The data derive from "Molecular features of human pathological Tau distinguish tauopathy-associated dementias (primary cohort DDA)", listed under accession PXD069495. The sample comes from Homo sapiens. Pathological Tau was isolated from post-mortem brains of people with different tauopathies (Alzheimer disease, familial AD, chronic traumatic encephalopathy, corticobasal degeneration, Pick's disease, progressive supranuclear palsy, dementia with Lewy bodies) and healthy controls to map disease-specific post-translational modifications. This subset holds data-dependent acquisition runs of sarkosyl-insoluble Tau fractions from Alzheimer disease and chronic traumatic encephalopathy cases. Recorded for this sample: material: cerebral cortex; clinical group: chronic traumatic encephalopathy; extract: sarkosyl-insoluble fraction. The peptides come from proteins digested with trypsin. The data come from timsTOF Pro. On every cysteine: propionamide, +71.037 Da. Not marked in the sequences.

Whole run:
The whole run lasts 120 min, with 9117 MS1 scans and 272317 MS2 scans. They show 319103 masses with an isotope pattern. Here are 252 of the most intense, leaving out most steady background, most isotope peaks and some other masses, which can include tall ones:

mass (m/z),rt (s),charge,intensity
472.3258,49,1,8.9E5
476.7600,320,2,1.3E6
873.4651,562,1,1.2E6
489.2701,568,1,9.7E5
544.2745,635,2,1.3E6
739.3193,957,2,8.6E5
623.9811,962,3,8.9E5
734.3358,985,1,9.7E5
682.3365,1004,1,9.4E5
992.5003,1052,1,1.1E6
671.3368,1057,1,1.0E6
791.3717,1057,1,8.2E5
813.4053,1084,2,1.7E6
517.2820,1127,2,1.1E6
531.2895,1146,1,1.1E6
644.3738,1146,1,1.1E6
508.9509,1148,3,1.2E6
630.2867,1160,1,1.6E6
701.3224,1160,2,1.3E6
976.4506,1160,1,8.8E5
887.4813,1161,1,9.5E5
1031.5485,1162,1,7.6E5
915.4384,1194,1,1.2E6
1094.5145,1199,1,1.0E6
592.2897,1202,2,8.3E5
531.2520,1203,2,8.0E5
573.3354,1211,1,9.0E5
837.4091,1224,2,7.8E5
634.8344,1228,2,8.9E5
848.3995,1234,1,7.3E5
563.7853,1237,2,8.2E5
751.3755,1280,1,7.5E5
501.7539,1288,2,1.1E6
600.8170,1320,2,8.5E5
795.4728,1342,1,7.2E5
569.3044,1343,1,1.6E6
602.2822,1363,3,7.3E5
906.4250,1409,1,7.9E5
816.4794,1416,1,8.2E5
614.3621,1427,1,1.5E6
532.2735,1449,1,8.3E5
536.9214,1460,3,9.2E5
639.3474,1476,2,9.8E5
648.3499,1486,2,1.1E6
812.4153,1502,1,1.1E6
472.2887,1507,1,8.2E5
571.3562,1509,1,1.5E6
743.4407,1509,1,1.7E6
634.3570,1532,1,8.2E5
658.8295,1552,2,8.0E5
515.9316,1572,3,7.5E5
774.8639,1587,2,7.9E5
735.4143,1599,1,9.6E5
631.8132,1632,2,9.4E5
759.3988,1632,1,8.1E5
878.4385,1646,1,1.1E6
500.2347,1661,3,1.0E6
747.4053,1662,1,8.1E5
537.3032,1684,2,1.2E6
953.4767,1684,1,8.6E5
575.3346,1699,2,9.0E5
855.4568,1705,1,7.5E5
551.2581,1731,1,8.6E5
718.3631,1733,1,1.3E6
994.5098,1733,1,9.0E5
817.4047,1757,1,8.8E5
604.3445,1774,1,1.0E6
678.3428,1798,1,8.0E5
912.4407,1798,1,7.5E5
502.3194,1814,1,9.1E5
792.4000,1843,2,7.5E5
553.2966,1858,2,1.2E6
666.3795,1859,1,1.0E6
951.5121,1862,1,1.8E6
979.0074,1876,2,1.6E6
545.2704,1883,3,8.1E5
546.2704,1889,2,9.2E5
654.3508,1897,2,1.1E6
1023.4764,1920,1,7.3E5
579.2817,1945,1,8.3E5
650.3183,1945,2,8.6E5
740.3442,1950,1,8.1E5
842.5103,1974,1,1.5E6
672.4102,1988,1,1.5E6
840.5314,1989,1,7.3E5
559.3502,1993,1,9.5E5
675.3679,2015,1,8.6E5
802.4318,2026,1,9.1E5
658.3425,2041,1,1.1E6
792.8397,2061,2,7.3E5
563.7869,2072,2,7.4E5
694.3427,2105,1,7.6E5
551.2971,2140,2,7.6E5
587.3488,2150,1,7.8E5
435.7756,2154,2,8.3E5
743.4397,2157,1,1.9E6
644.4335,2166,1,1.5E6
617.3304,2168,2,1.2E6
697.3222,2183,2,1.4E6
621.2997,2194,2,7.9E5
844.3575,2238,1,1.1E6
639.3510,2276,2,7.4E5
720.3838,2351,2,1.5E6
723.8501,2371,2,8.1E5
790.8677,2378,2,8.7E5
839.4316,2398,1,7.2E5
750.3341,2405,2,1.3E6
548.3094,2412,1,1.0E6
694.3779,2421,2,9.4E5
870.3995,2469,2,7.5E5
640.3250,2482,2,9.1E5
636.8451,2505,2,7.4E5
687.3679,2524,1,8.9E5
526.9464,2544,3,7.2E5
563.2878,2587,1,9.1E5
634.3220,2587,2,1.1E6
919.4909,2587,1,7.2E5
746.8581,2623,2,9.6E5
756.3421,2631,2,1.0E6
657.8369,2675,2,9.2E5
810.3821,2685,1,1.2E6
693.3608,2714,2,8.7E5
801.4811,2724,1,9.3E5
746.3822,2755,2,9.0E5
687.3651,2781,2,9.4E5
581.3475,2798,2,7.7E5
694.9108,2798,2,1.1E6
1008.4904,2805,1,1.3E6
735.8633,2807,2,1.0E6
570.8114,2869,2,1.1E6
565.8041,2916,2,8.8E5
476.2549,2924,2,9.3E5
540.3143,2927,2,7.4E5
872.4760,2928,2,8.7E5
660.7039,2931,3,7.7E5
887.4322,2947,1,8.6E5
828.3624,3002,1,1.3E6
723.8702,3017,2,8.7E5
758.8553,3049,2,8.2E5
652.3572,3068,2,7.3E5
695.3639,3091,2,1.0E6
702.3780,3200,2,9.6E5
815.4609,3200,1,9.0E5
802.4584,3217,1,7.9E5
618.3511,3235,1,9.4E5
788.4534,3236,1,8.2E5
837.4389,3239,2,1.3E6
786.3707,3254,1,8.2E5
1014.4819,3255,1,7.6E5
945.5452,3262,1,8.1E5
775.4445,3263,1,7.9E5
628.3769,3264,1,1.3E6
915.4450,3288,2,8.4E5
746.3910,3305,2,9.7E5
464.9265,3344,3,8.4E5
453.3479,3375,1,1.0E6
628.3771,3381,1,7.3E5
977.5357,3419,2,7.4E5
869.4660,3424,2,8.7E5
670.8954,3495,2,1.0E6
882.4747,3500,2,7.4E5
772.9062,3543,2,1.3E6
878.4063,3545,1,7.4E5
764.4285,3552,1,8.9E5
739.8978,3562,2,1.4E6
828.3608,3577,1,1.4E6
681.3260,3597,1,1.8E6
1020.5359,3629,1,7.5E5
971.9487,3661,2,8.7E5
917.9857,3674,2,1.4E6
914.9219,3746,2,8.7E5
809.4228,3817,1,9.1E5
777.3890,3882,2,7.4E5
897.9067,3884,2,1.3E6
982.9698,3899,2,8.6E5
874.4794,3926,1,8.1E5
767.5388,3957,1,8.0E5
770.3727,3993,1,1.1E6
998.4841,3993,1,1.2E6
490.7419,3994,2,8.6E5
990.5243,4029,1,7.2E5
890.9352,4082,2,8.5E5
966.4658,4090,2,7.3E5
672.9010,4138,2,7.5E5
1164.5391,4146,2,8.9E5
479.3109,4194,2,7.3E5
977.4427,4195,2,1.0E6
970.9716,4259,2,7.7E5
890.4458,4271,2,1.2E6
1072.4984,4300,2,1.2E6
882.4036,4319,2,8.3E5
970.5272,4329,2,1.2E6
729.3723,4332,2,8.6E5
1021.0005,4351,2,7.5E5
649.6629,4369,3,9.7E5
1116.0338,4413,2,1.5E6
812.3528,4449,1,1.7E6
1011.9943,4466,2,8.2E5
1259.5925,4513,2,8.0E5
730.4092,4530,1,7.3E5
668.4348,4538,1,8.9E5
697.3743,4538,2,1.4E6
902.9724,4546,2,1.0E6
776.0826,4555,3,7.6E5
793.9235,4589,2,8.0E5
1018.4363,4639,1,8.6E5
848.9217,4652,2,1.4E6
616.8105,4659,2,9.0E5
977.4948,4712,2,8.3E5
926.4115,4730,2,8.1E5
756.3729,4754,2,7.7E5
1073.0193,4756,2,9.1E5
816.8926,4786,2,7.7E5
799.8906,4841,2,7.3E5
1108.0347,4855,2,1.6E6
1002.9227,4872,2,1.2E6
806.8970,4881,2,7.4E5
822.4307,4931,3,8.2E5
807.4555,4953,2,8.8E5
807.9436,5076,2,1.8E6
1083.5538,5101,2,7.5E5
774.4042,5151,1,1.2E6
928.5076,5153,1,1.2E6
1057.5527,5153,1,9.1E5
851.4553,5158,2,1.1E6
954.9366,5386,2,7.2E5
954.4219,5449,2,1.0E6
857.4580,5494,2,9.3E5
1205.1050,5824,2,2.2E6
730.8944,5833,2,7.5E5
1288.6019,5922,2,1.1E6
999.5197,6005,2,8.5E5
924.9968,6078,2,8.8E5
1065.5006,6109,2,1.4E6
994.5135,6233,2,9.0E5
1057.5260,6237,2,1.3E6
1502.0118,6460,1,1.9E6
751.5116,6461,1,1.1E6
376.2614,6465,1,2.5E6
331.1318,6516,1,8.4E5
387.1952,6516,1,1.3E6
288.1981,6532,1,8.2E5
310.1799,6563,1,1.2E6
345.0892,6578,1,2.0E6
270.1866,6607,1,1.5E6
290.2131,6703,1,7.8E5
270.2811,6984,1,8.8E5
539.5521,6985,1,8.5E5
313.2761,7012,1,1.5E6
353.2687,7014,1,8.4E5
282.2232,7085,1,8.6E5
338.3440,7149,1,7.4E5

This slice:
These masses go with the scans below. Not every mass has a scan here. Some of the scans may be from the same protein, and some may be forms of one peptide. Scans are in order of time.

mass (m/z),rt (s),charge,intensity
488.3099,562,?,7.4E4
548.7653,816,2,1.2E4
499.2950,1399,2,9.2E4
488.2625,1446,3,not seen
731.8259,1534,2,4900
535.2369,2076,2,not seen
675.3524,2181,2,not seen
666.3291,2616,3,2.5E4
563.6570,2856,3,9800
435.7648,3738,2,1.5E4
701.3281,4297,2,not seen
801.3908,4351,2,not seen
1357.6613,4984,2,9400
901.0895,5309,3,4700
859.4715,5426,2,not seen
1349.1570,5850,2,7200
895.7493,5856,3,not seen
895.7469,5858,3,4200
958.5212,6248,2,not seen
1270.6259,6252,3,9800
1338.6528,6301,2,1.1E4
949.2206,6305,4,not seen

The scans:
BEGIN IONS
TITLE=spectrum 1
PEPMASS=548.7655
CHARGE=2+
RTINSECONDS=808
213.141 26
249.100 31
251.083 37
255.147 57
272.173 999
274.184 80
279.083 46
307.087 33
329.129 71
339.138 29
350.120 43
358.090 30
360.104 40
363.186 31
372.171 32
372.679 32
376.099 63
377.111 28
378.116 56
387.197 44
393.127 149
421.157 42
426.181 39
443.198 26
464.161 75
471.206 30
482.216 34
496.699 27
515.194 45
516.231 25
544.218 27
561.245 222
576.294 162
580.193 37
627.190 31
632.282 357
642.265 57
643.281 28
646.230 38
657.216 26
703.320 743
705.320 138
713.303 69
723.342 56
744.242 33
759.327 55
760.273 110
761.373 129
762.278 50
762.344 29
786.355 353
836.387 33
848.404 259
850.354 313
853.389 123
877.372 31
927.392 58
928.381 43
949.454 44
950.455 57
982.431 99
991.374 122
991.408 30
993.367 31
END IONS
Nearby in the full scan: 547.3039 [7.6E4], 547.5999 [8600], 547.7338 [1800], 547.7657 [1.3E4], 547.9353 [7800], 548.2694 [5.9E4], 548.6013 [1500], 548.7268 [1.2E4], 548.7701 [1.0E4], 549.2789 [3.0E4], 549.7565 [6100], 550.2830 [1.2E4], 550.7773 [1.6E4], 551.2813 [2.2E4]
Proposed peptides:
1) FTSGQCQVR 0.90
Fragment assignments:
ion	m/z
y7	848.404
y4	576.294
y6	761.373
y2	274.184
y8	949.454
y6-NH3^2	372.679
Probably co-isolated: NMM[Oxidation]AACDPR [z=2] - y2 272.173, y3 387.197, b3 393.127, b4 464.161, y4 561.245, y5 632.282, y6 703.320, y7 850.354

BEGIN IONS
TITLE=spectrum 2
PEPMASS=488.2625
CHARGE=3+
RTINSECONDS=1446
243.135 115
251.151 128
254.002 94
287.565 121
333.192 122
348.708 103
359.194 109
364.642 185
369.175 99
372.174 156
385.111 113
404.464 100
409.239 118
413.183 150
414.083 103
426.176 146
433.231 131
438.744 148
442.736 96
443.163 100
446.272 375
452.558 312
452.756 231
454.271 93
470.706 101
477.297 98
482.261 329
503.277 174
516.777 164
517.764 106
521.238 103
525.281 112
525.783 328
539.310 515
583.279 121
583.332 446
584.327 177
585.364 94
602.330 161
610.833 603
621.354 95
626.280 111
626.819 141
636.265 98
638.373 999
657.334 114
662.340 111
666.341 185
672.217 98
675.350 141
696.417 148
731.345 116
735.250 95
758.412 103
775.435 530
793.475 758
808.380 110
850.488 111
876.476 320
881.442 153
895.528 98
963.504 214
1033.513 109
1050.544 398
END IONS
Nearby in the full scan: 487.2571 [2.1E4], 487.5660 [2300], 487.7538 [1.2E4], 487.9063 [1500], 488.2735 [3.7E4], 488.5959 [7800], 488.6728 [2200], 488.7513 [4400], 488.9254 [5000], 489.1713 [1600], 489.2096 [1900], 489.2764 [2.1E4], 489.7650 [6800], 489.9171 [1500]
Proposed peptides:
1) LEGISSTHVNHLR 0.99
Fragment assignments:
ion	m/z
y5	638.373
y11^2	610.833
y6	775.435
y4	539.310
y9	1050.544
y8^2	482.261
y9^2	525.783
y7	876.476
y8	963.504
y12-H2O^2	666.341
y9-H2O^2	516.777
y7^2	438.744
y12^2	675.350
HL internal	251.151
b2	243.135
y9-NH3	1033.513
y6-NH3	758.412
y5-NH3	621.354

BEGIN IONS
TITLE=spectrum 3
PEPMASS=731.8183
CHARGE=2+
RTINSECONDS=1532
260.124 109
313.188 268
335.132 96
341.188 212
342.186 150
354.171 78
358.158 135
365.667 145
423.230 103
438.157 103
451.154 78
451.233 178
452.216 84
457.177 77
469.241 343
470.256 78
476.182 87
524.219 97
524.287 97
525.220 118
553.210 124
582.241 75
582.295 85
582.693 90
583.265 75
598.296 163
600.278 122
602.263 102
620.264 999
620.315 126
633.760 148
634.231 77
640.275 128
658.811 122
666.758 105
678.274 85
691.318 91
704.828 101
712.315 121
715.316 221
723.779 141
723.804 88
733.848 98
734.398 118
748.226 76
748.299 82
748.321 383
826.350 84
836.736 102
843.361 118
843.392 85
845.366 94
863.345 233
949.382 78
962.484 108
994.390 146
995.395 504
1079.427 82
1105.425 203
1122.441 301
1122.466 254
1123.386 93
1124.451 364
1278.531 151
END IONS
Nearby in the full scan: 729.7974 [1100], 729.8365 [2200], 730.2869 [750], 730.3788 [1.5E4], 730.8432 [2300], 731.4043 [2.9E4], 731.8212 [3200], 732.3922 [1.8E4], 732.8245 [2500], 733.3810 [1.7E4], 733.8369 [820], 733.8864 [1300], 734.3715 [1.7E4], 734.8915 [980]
Proposed peptides:
1) PSGVQMDQPCCR 0.99
Fragment assignments:
ion	m/z
y4	620.264
y5	748.321
b5	469.241
y8	1122.441
a4	313.188
y6	863.345
b7	715.316
b4	341.188
y8-NH3	1105.425
b5-H2O	451.233
y10	1278.531
y7	994.390
y8-NH3^2	553.210
b6	600.278
b8	843.361
y9-H2O^2	602.263
b5-NH3	452.216
b8-NH3	826.350

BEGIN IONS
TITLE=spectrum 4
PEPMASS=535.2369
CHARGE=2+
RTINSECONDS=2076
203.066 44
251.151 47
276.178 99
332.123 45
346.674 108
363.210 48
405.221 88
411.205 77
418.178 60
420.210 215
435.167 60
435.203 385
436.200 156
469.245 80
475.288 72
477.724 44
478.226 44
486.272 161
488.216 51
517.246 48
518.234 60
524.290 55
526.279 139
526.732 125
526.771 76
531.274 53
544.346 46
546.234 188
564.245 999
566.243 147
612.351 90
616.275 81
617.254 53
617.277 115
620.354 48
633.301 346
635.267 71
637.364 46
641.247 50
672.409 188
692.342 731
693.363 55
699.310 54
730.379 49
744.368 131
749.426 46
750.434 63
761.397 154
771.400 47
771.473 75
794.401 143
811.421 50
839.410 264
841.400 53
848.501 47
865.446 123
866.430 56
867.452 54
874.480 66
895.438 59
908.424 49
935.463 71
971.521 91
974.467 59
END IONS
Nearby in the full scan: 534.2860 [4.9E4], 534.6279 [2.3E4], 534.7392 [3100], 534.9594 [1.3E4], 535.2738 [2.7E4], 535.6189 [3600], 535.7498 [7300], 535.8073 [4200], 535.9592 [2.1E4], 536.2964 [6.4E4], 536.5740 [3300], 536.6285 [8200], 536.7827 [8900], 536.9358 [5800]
Proposed peptides:
1) DDFKEMER 0.99
Fragment assignments:
ion	m/z
y4	564.245
y5	692.342
y3	435.203
y6	839.410
y6^2	420.210
y4-H2O	546.234
y5^2	346.674
y6-H2O^2	411.205
b5	635.267
y3-NH3	418.178
b5-H2O	617.254
b4-H2O	488.216
a2	203.066
y7^2	477.724
y7^2 M+1	478.226

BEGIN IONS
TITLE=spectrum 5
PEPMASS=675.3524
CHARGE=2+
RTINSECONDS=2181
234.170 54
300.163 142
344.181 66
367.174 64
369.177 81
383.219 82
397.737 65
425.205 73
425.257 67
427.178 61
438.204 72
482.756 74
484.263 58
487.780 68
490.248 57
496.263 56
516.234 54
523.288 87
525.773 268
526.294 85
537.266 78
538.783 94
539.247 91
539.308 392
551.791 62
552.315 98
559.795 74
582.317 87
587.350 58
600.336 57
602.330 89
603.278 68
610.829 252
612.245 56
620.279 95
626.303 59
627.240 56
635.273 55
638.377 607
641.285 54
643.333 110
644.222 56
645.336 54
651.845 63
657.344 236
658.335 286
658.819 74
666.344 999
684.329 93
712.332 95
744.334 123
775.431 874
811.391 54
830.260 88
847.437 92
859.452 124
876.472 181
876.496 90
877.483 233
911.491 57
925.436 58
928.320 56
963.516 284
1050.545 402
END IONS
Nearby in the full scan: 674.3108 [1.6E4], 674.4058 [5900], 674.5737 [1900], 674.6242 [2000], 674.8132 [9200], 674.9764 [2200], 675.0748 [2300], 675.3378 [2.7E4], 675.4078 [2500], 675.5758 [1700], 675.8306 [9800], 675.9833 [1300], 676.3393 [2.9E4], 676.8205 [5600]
Relative to scan 2, this peptide measures about 113.08 Da lighter. Shared peaks include scan 2's y4, y5, y6, y7, y8, y9, y9^2 and y11^2.
Proposed peptides:
1) EGISSTHVNHLR 0.99
Fragment assignments:
ion	m/z
p-H2O^2	666.344
y6	775.431
y5	638.377
y9	1050.545
y4	539.308
y8	963.516
y9^2	525.773
y11^2	610.829
y7	876.472
y7-NH3	859.452
b7	712.332
a7	684.329
y10^2	582.317
b4-H2O	369.177
y3	425.257
b9	925.436
b8	811.391

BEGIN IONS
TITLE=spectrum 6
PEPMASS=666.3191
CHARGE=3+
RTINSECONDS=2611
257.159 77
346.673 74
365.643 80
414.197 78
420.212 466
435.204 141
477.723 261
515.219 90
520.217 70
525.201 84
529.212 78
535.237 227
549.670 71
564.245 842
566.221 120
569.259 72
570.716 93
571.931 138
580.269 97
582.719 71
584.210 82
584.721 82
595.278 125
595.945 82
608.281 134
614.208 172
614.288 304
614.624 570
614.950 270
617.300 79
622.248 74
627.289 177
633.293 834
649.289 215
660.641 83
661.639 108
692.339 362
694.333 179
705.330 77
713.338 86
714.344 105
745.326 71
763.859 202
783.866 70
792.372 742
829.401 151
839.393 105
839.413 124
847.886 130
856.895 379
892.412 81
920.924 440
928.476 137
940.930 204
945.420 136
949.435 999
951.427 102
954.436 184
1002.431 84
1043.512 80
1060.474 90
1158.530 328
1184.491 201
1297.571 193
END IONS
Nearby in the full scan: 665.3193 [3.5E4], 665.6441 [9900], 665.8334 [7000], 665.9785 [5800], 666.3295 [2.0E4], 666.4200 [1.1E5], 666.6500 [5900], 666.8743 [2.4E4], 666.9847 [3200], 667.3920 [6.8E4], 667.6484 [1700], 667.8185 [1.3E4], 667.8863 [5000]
Relative to scan 4, this peptide measures about 927.48 Da heavier. Recurring here: that scan's y3, y4, y5, y5^2, y6, y6^2 and y7^2.
Proposed peptides:
1) VGGAEGTKLDDDFKEMER 0.99
Fragment assignments:
ion	m/z
y17^2	949.435
y4	564.245
y17^3	633.293
y13^2	792.372
y16^3 M+1	614.624
y6^2	420.212
y16^2	920.924
y14^2	856.895
y5	692.339
b12	1158.530
y16^3	614.288
y7^2	477.723
y8^2	535.237
y10^2	649.289
y17-NH3^2	940.930
y12^2	763.859
y9	1184.491
y10	1297.571
y7	954.436
y3	435.204
b10	928.476
y14-H2O^2	847.886
y15^3	595.278
y6	839.413
y11^2	713.338
p-NH3^3	660.641
y15^2	892.412
b11	1043.512
b5	414.197
y5^2	346.673
y13-NH3^2	783.866

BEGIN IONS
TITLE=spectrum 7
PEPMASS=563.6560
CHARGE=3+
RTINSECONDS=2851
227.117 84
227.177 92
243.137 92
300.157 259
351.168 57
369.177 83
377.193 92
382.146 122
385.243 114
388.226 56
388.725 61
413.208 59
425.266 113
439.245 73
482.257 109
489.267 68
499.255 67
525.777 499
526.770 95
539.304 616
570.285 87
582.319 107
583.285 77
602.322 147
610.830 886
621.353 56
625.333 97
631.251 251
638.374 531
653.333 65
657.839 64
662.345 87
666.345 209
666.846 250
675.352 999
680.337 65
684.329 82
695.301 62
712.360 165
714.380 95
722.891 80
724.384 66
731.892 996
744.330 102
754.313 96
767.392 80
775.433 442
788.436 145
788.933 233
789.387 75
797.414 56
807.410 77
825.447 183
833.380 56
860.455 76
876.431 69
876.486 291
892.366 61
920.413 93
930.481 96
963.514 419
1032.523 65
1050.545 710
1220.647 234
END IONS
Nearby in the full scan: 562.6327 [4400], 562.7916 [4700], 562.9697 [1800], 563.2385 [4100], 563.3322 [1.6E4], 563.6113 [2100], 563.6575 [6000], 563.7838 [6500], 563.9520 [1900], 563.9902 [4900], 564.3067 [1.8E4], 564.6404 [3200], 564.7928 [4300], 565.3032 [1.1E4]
Against scan 2, this peptide measures about 226.18 Da heavier. The peaks in common include that scan's y6, y7, y8, y8^2, y9, y9^2, y11^2 and y12^2.
Proposed peptides:
1) LLLEGISSTHVNHLR 0.99
Fragment assignments:
ion	m/z
y12^2	675.352
y13^2	731.892
y11^2	610.830
y9	1050.545
y4	539.304
y5	638.374
y9^2	525.777
y6	775.433
y8	963.514
y7	876.486
LEG internal	300.157
y12-H2O^2 M+1	666.846
y11	1220.647
y14^2 M+1	788.933
y12-H2O^2	666.345
y11-NH3^2	602.322
y14^2	788.436
y3	425.266
y8^2	482.257
y10^2	582.319
b2	227.177
LE internal	243.137
y13-H2O^2	722.891
y5-NH3	621.353

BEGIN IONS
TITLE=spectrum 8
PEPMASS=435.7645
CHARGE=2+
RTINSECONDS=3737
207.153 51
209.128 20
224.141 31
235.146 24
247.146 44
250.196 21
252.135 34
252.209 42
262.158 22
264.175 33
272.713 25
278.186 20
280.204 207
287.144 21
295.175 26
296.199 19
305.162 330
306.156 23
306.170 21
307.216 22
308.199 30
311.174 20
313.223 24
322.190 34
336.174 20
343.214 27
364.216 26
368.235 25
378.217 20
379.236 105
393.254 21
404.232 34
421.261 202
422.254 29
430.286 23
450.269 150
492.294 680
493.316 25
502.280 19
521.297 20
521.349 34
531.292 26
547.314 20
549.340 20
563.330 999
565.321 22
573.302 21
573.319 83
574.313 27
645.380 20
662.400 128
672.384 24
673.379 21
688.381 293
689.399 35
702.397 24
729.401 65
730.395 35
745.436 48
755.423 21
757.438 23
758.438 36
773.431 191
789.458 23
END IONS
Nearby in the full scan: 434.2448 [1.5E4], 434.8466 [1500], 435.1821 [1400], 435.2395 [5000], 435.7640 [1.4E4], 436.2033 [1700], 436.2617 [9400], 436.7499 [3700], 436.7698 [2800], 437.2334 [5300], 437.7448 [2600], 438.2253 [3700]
Proposed peptides:
1) KPLE[Dehydrated]VFR 0.65
2) anything else 0.35
Fragment assignments:
ion	m/z
y2-NH3	305.162
y3	421.261
b4	450.269
y2	322.190
a5	521.349
y3-NH3	404.232
b2-NH3	209.128
y5	645.380
b5	549.340

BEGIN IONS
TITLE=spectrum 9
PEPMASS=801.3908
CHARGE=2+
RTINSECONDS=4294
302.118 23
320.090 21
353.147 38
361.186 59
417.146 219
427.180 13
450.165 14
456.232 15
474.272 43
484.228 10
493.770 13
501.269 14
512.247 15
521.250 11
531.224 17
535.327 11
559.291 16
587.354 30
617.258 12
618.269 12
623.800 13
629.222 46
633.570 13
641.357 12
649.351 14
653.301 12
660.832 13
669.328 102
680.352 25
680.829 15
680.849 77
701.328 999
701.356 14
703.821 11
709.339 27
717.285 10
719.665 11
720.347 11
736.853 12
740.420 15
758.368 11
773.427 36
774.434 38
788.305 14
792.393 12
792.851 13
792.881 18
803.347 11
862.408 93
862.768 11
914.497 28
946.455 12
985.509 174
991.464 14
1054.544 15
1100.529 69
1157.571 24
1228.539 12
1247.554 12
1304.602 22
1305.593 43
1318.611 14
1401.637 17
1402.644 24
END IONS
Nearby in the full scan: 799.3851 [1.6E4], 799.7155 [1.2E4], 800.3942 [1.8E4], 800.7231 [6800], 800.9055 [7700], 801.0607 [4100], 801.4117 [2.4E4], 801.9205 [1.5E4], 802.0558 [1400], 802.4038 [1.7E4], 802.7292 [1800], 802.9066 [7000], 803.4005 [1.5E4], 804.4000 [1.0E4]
Proposed peptides:
1) SLPGM[Oxidation]DPDWLIGER 0.95
Fragment assignments:
ion	m/z
y12^2	701.328
PGM[Oxidation]D internal	417.146
y8	985.509
y12-CH4SO^2	669.328
y9	1100.529
y3	361.186
PGM[Oxidation]DPD internal	629.222
y4	474.272
y6	773.427
y5	587.354
y12 M+1	1402.644
PGM[Oxidation] internal	302.118
y11	1304.602
GM[Oxidation]D internal	320.090
p-NH3^2	792.881
y12	1401.637
PDWL internal	512.247
b6	617.258
p-H2O^2	792.393
y10	1247.554
b5-H2O	484.228

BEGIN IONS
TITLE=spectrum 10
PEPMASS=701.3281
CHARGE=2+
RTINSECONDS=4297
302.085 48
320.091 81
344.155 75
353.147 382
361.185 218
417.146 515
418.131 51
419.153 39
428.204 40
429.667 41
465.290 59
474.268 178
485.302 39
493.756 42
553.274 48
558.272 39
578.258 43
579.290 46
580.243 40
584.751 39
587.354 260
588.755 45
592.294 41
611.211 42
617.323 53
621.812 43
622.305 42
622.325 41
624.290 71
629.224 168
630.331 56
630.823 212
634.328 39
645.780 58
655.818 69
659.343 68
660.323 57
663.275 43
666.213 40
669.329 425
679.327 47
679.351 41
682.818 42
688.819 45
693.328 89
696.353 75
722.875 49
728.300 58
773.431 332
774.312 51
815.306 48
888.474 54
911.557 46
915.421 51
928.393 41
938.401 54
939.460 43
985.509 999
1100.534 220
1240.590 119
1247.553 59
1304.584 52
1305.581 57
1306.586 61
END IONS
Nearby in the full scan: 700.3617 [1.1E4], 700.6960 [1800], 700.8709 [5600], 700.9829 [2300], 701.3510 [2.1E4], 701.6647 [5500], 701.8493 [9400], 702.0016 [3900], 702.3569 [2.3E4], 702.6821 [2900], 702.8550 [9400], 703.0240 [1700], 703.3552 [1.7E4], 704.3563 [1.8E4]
Compared with scan 9, this peptide measures about 200.13 Da lighter. Shared peaks include scan 9's y3, y4, y5, y6, y8, y9, y10 and y11.
Proposed peptides:
1) PGM[Oxidation]DPDWLIGER 0.90
2) P[Oxidation]GMDPDWLIGER 0.10
Fragment assignments (first sequence):
ion	m/z
y8	985.509
b4	417.146
p-CH4SO^2	669.329
b4-CH4SO	353.147
y6	773.431
y5	587.354
y9	1100.534
y3	361.185
y4	474.268
b6	629.224
y11-CH4SO	1240.590
GM[Oxidation]D internal	320.091
y3-NH3	344.155
y10^2	624.290
y11 M+2	1306.586
y10	1247.553
y11 M+1	1305.581
y7	888.474
y11	1304.584
b7	815.306
b6-H2O	611.211
y10-CH4SO^2	592.294
b8	928.393

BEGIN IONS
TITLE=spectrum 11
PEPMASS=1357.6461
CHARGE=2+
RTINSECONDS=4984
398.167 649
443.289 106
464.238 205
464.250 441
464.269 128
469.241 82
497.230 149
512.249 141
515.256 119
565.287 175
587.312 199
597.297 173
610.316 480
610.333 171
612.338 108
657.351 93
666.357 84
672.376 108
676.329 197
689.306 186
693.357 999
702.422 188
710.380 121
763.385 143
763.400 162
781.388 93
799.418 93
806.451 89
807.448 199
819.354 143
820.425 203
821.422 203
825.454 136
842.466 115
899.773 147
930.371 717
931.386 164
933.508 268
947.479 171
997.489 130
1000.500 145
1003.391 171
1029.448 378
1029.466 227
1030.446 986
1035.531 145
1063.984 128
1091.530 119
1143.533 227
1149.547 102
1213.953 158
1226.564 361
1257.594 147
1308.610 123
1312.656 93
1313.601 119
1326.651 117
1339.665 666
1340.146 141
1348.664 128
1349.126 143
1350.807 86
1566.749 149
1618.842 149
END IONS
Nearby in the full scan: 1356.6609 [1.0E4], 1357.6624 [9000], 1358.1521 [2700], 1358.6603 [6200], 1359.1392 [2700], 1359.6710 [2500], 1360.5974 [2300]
Proposed peptides:
1) VTN[Deamidated]GELLAQYM[Oxidation]ADAASELGPTTPYGK 0.80
2) anything else 0.20
Fragment assignments:
ion	m/z
y4	464.250
y9	933.508
y8	820.425
y8 M+1	821.422
y5	565.287
b6-H2O	597.297
y7	763.400
y24^2	1257.594
p-NH3^2	1349.126
p-H2O^2	1348.664
b12	1308.610
b7-H2O	710.380
b8	799.418
y6	666.357

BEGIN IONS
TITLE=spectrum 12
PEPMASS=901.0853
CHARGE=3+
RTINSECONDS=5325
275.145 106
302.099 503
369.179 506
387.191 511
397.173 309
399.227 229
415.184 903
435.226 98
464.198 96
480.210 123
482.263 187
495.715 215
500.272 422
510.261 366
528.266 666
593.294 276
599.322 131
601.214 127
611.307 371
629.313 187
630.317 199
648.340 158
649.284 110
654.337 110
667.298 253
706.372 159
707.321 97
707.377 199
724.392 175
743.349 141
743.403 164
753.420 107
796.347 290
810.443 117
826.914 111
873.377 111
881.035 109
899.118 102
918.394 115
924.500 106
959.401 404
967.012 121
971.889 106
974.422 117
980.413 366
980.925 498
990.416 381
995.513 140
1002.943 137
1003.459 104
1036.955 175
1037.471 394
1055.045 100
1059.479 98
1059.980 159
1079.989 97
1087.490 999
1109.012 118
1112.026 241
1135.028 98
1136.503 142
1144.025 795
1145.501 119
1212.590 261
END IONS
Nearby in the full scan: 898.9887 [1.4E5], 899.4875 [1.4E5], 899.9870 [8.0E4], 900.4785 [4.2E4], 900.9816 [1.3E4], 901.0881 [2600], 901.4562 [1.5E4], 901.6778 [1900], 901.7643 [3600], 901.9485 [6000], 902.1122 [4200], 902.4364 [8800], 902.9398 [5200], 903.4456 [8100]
Proposed peptides:
1) EGDIITLTNQIDENWYEGM[Oxidation]LHGH 0.85
2) anything else 0.15
Fragment assignments:
ion	m/z
y18^2	1087.490
b4	415.184
y19^2	1144.025
b5	528.266
b3	302.099
a5	500.272
y8	959.401
b6-H2O	611.307
b5-H2O	510.261
y16^2	980.413
b4-H2O	397.173
y7	796.347
y6	667.298
y19-CH4SO^2	1112.026
GDII internal	399.227
b6	629.313
y17^2	1036.955
b7-H2O	724.392
y8^2	480.210
y9	1145.501
y16-NH3^2	971.889
y19-H2O^2	1135.028

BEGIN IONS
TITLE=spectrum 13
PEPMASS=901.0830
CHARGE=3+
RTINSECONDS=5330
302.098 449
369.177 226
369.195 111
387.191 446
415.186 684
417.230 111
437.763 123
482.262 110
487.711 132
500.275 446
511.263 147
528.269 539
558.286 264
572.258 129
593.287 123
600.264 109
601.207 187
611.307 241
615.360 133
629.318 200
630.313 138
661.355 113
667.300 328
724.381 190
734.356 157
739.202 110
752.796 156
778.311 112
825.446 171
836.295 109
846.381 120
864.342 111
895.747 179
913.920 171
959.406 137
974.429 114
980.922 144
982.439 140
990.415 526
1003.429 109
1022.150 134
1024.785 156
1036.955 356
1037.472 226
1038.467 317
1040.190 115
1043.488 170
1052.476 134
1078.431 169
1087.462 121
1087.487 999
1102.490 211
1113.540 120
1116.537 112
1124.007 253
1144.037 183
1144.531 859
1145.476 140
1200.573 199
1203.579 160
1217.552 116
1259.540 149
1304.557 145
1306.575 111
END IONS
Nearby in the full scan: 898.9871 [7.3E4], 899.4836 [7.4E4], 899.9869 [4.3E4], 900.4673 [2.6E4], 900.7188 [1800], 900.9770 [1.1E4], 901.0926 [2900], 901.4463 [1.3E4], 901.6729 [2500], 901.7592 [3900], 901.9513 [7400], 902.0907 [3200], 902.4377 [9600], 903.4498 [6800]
Same precursor as scan 12 and at about the same time. Recurring here: that scan's b5, b6, y6, y8, y9, y17^2, y18^2 and y19^2.
Proposed peptides:
1) EGDIITLTNQIDENWYEGM[Oxidation]LHGH 0.85
2) anything else 0.15
Fragment assignments:
ion	m/z
y18^2	1087.487
b4	415.186
b5	528.269
b3	302.098
a4	387.191
a5	500.275
y17^2	1036.955
y6	667.300
b6-H2O	611.307
b6	629.318
y20^2	1200.573
b7-H2O	724.381
y19^2	1144.037
b8-H2O	825.446
y10	1259.540
y9	1145.476
y8	959.406

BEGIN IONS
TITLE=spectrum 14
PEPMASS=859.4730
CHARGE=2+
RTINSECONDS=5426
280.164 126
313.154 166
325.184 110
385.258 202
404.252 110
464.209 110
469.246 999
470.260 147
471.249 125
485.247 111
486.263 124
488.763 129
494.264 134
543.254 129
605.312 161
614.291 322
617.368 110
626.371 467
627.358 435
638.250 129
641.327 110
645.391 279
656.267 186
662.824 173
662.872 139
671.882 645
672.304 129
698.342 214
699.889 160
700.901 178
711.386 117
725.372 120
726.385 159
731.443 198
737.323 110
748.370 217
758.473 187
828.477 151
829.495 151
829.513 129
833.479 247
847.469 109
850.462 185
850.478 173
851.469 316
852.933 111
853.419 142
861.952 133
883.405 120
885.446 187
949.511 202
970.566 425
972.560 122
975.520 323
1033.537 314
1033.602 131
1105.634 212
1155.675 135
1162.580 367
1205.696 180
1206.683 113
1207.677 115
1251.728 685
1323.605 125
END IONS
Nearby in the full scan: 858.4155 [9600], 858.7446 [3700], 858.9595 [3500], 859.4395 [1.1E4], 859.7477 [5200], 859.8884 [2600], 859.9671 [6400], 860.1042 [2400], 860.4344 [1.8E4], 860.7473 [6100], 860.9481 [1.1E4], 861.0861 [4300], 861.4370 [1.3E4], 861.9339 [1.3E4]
Proposed peptides:
1) DFIHTASISFLTPLR 0.90
Fragment assignments:
ion	m/z
y12^2	671.882
b5	614.291
y7	833.479
y3	385.258
b8	885.446
p-H2O^2	850.462
y11	1205.696
y12-H2O^2	662.872
y9	1033.602

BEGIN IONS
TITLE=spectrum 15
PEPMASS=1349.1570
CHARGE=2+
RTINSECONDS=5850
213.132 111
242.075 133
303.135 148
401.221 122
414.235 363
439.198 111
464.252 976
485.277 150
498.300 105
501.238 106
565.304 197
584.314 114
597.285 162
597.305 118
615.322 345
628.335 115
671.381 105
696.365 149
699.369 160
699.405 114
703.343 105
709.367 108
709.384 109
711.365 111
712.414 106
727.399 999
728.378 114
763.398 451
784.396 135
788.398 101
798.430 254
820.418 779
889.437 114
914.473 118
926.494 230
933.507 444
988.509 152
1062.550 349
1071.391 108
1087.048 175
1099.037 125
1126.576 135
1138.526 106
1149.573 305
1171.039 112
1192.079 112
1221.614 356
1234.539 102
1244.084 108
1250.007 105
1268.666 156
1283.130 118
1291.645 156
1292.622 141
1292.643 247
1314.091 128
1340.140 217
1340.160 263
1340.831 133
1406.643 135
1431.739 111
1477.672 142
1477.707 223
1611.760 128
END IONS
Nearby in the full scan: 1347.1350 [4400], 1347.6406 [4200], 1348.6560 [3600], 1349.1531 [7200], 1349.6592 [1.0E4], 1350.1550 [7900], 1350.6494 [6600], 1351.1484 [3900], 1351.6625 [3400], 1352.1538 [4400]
Proposed peptides:
1) VTNGELLAQYMADAASELGPTTPYGK 0.99
Fragment assignments:
ion	m/z
b7	727.399
y4	464.252
y8	820.418
y7	763.398
y9	933.507
y10	1062.550
y11	1149.573
p-H2O^2	1340.160
b8	798.430
b12 M+1	1292.643
b9	926.494
b14	1477.707
y5	565.304
b6-NH3	597.285
b12	1291.645
b13	1406.643
y21^2	1099.037
a7	699.405
y23^2	1192.079
b7-H2O	709.384
b5	501.238

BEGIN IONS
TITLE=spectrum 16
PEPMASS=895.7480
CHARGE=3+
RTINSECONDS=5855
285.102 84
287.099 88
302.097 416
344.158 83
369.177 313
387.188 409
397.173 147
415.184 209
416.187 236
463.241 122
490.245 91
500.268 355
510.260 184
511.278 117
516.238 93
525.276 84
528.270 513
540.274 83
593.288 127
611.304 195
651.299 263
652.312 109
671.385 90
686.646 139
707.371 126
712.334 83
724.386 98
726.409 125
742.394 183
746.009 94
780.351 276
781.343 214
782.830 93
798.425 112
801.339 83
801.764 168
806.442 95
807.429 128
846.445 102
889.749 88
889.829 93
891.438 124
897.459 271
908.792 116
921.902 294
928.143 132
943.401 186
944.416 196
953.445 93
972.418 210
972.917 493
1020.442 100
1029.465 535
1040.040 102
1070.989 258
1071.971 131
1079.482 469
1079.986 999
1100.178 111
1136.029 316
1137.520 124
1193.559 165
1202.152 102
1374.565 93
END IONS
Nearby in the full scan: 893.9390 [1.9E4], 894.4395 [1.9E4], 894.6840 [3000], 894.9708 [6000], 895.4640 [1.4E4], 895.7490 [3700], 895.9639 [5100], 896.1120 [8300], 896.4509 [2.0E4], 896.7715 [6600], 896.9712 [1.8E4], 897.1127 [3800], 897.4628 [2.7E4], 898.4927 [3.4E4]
Compared with scan 13, this peptide measures about 16.00 Da lighter. The peaks in common include scan 13's b3, b4 and b5. Shifted by that mass, divided by the ion's charge: scan 13's y6 to 651.299, y8 to 943.401, y18^2 to 1079.482, y19^2 to 1136.029.
Proposed peptides:
1) EGDIITLTNQIDENWYEGMLHGH 0.90
Fragment assignments:
ion	m/z
y18^2 M+1	1079.986
b5	528.270
y18^2	1079.482
b3	302.097
a4	387.188
a5	500.268
y19^2	1136.029
y15^2	921.902
y7	780.351
y6	651.299
y18-NH3^2	1070.989
y16^2	972.418
b4	415.184
b6-H2O	611.304
y8	943.401
b5-H2O	510.260
b7	742.394
b4-H2O	397.173
y4	463.241
y17-NH3^2	1020.442
b7-H2O	724.386
p-H2O^3	889.749
TNQ internal	344.158

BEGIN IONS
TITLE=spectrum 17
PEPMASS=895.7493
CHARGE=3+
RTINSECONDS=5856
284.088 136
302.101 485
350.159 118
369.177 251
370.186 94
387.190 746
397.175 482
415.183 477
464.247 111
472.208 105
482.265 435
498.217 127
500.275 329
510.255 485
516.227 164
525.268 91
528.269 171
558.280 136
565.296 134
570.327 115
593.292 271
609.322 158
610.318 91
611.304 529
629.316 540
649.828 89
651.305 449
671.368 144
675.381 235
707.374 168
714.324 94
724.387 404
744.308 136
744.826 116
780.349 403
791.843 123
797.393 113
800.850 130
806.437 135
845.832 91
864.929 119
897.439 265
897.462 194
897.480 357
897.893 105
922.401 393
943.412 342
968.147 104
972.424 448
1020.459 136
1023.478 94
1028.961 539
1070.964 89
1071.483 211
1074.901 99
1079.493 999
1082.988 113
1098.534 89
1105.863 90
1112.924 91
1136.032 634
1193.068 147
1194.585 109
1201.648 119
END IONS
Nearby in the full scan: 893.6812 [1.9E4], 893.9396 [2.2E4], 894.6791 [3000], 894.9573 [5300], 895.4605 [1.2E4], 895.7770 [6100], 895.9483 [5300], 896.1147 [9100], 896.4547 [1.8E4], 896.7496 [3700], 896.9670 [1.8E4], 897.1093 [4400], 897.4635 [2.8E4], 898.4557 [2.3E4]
The same precursor as scan 16 and at about the same time. Recurring here: that scan's b4, b5, y6, y7, y8, y16^2, y18^2 and y19^2.
Proposed peptides:
1) EGDIITLTNQIDENWYEGMLHGH 0.99
Fragment assignments:
ion	m/z
y18^2	1079.493
a4	387.190
y19^2	1136.032
b6	629.316
y17^2	1028.961
b6-H2O	611.304
b3	302.101
b5-H2O	510.255
b4-H2O	397.175
b4	415.183
y6	651.305
y16^2	972.424
b7-H2O	724.387
y7	780.349
y8	943.412
a5	500.275
b5	528.269
b3-H2O	284.088
y17-NH3^2	1020.459
y12^2	744.308
y13^2	800.850
y13-H2O^2	791.843
y3	350.159
y8^2	472.208

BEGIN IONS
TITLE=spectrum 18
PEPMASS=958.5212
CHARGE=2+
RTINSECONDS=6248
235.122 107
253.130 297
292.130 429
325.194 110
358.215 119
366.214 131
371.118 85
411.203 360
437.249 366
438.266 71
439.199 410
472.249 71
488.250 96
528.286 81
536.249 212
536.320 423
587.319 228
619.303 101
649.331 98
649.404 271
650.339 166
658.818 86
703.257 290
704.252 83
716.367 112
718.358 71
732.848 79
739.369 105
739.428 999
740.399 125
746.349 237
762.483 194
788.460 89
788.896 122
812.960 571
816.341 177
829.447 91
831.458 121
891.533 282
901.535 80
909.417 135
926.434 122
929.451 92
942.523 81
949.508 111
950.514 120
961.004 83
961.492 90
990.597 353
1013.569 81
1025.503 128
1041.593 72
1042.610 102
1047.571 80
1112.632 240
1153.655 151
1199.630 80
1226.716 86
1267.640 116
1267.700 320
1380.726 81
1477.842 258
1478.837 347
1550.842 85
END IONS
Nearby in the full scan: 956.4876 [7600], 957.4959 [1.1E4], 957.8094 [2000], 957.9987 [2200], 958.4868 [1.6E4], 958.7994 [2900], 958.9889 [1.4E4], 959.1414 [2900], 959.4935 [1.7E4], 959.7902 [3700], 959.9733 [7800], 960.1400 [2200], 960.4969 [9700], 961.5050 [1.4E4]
Proposed peptides:
1) SGFFPINYVEILVALPH 0.99
Fragment assignments:
ion	m/z
y13^2	739.428
y14^2	812.960
b3	292.130
y5	536.320
b4	439.199
y4	437.249
a4	411.203
y9	990.597
y13 M+1	1478.837
y11	1267.700
y2	253.130
y8	891.533
y6	649.404
y13	1477.842
b7-NH3	746.349
PINYV internal	587.319
b5	536.249
y7	762.483
y10	1153.655
b8-NH3	909.417
y3	366.214
b9	1025.503
b8	926.434
FPI internal	358.215
b11	1267.640
PINYVE internal	716.367
p-H2O^2	949.508
b6	649.331
PINY internal	488.250
b14	1550.842
b12	1380.726

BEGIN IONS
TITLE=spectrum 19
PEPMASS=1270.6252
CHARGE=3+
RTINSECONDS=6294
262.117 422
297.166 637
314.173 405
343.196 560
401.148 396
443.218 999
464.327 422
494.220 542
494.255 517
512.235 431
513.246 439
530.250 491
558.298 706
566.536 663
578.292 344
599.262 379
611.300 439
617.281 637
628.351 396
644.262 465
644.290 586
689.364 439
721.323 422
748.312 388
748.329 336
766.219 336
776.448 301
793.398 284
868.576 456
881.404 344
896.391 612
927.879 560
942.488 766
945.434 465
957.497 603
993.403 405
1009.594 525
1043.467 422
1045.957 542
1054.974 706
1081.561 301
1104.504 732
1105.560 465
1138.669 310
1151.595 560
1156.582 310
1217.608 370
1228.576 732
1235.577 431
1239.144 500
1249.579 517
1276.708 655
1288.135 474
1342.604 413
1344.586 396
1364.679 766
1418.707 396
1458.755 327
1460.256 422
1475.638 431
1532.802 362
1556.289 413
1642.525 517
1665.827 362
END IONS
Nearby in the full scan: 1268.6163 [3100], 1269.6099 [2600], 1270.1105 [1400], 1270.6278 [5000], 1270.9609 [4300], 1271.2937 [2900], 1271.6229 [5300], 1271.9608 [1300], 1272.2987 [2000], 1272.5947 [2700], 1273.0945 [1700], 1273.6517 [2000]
Proposed peptides:
1) EIAESSMFNLLEM[Oxidation]DIEQVSQLSALVQAQLEYHK 0.90
Fragment assignments:
ion	m/z
b4	443.218
b10-H2O	1104.504
y9^2	558.298
b6	617.281
b5	530.250
y22^2	1288.135
y5	689.364
b5-H2O	512.235
b11	1235.577
b3	314.173
b7	748.312
b6-H2O	599.262
b11-H2O	1217.608

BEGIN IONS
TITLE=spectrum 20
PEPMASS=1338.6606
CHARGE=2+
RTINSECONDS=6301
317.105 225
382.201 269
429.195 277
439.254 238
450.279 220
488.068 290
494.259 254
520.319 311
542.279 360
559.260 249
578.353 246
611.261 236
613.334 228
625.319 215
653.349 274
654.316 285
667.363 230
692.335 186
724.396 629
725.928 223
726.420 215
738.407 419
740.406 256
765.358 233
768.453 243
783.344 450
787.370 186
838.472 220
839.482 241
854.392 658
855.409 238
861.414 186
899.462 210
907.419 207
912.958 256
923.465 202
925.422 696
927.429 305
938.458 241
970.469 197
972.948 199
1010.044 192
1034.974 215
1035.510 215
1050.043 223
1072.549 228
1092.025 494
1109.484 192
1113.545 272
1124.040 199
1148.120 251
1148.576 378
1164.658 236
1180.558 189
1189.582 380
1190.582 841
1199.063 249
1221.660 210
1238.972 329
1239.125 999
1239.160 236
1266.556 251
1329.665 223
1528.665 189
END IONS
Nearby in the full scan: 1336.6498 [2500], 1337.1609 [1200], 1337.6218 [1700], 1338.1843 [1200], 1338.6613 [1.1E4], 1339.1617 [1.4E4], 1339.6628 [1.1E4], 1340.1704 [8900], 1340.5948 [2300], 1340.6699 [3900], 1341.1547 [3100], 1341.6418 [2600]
Proposed peptides:
1) VLYDYEAADSSELALLADELITVY 0.80
2) anything else 0.20
Fragment assignments:
ion	m/z
b8	925.422
b7	854.392
b6	783.344
b5	654.316
y3	382.201
b6-H2O	765.358
p-H2O^2	1329.665
b8-H2O	907.419
y8	923.465
b10-H2O	1109.484

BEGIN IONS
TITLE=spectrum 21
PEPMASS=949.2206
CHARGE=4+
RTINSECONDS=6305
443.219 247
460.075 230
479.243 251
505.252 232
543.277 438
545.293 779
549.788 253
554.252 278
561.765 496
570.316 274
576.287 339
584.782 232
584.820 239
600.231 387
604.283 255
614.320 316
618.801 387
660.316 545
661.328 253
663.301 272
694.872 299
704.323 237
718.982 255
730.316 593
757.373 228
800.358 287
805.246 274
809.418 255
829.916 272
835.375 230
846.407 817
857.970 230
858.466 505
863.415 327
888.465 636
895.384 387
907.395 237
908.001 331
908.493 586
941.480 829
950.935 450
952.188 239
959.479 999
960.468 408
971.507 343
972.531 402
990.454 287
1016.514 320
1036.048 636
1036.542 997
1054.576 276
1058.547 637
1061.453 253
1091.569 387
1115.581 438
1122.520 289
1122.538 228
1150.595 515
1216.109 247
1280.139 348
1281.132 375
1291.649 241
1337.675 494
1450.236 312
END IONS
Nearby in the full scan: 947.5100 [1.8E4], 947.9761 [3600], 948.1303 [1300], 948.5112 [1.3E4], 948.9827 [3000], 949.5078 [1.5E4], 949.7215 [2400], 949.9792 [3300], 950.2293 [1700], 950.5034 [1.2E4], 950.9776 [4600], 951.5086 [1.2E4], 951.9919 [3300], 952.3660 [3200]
Proposed peptides:
1) EIAESSMFNLLEMDIEQVSQLSALVQAQLEYHK 0.90
Fragment assignments:
ion	m/z
y18^2 M+1	1036.542
y7	888.465
y18^2	1036.048
b7-H2O	730.316
y9	1115.581
b8	895.384
y22^2	1280.139
y17^2	971.507
y4	576.287
y8	1016.514
y25^2	1450.236
b10	1122.520
y9-NH3^2	549.788
b4	443.219
y15^2	857.970

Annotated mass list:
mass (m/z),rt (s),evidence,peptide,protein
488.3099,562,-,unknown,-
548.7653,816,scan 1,FTSGQCQVR,AGPAT1
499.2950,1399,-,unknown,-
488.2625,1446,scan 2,LEGISSTHVNHLR,SH3GLB2
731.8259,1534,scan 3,PSGVQMDQPCCR,SH3GL2
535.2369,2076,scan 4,DDFKEMER,SH3GL2
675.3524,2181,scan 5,EGISSTHVNHLR,SH3GLB2
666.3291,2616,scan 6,VGGAEGTKLDDDFKEMER,SH3GL2
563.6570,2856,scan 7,LLLEGISSTHVNHLR,SH3GLB2
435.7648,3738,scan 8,KPLE[Dehydrated]VFR (uncertain),"PCDHB15, if the peptide is right"
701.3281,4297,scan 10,PGM[Oxidation]DPDWLIGER (site uncertain),SH3GLB2
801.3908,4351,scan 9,SLPGM[Oxidation]DPDWLIGER,SH3GLB2
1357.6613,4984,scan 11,VTN[Deamidated]GELLAQYM[Oxidation]ADAASELGPTTPYGK (uncertain),"SH3GLB2, if the peptide is right"
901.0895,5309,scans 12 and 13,EGDIITLTNQIDENWYEGM[Oxidation]LHGH,SH3GL2
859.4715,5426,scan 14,DFIHTASISFLTPLR,SH3GLB2
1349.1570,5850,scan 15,VTNGELLAQYMADAASELGPTTPYGK,SH3GLB2
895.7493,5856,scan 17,EGDIITLTNQIDENWYEGMLHGH,SH3GL2
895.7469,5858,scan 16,EGDIITLTNQIDENWYEGMLHGH,SH3GL2
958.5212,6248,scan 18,SGFFPINYVEILVALPH,SH3GL2
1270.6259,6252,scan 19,EIAESSMFNLLEM[Oxidation]DIEQVSQLSALVQAQLEYHK,SH3GL2
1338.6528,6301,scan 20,VLYDYEAADSSELALLADELITVY (uncertain),"SH3GLB2, if the peptide is right"
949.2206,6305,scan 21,EIAESSMFNLLEMDIEQVSQLSALVQAQLEYHK,SH3GL2

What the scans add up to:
- Scans 2, 5, 7, 9, 10, 14 and 15: 7 peptides of Endophilin-B2 (SH3GLB2, Q9NR46). These scans cover residues 88-113, 131-145, 237-251 and 366-379 of its 395 residues. Scans 11 and 20 may belong here too.
- Scans 3, 4, 6, 12, 13, 16, 17, 18, 19 and 21: 6 peptides of Endophilin-A1 (SH3GL2, Q99962). These scans cover residues 21-38, 195-227, 285-296 and 313-352 of its 352 residues.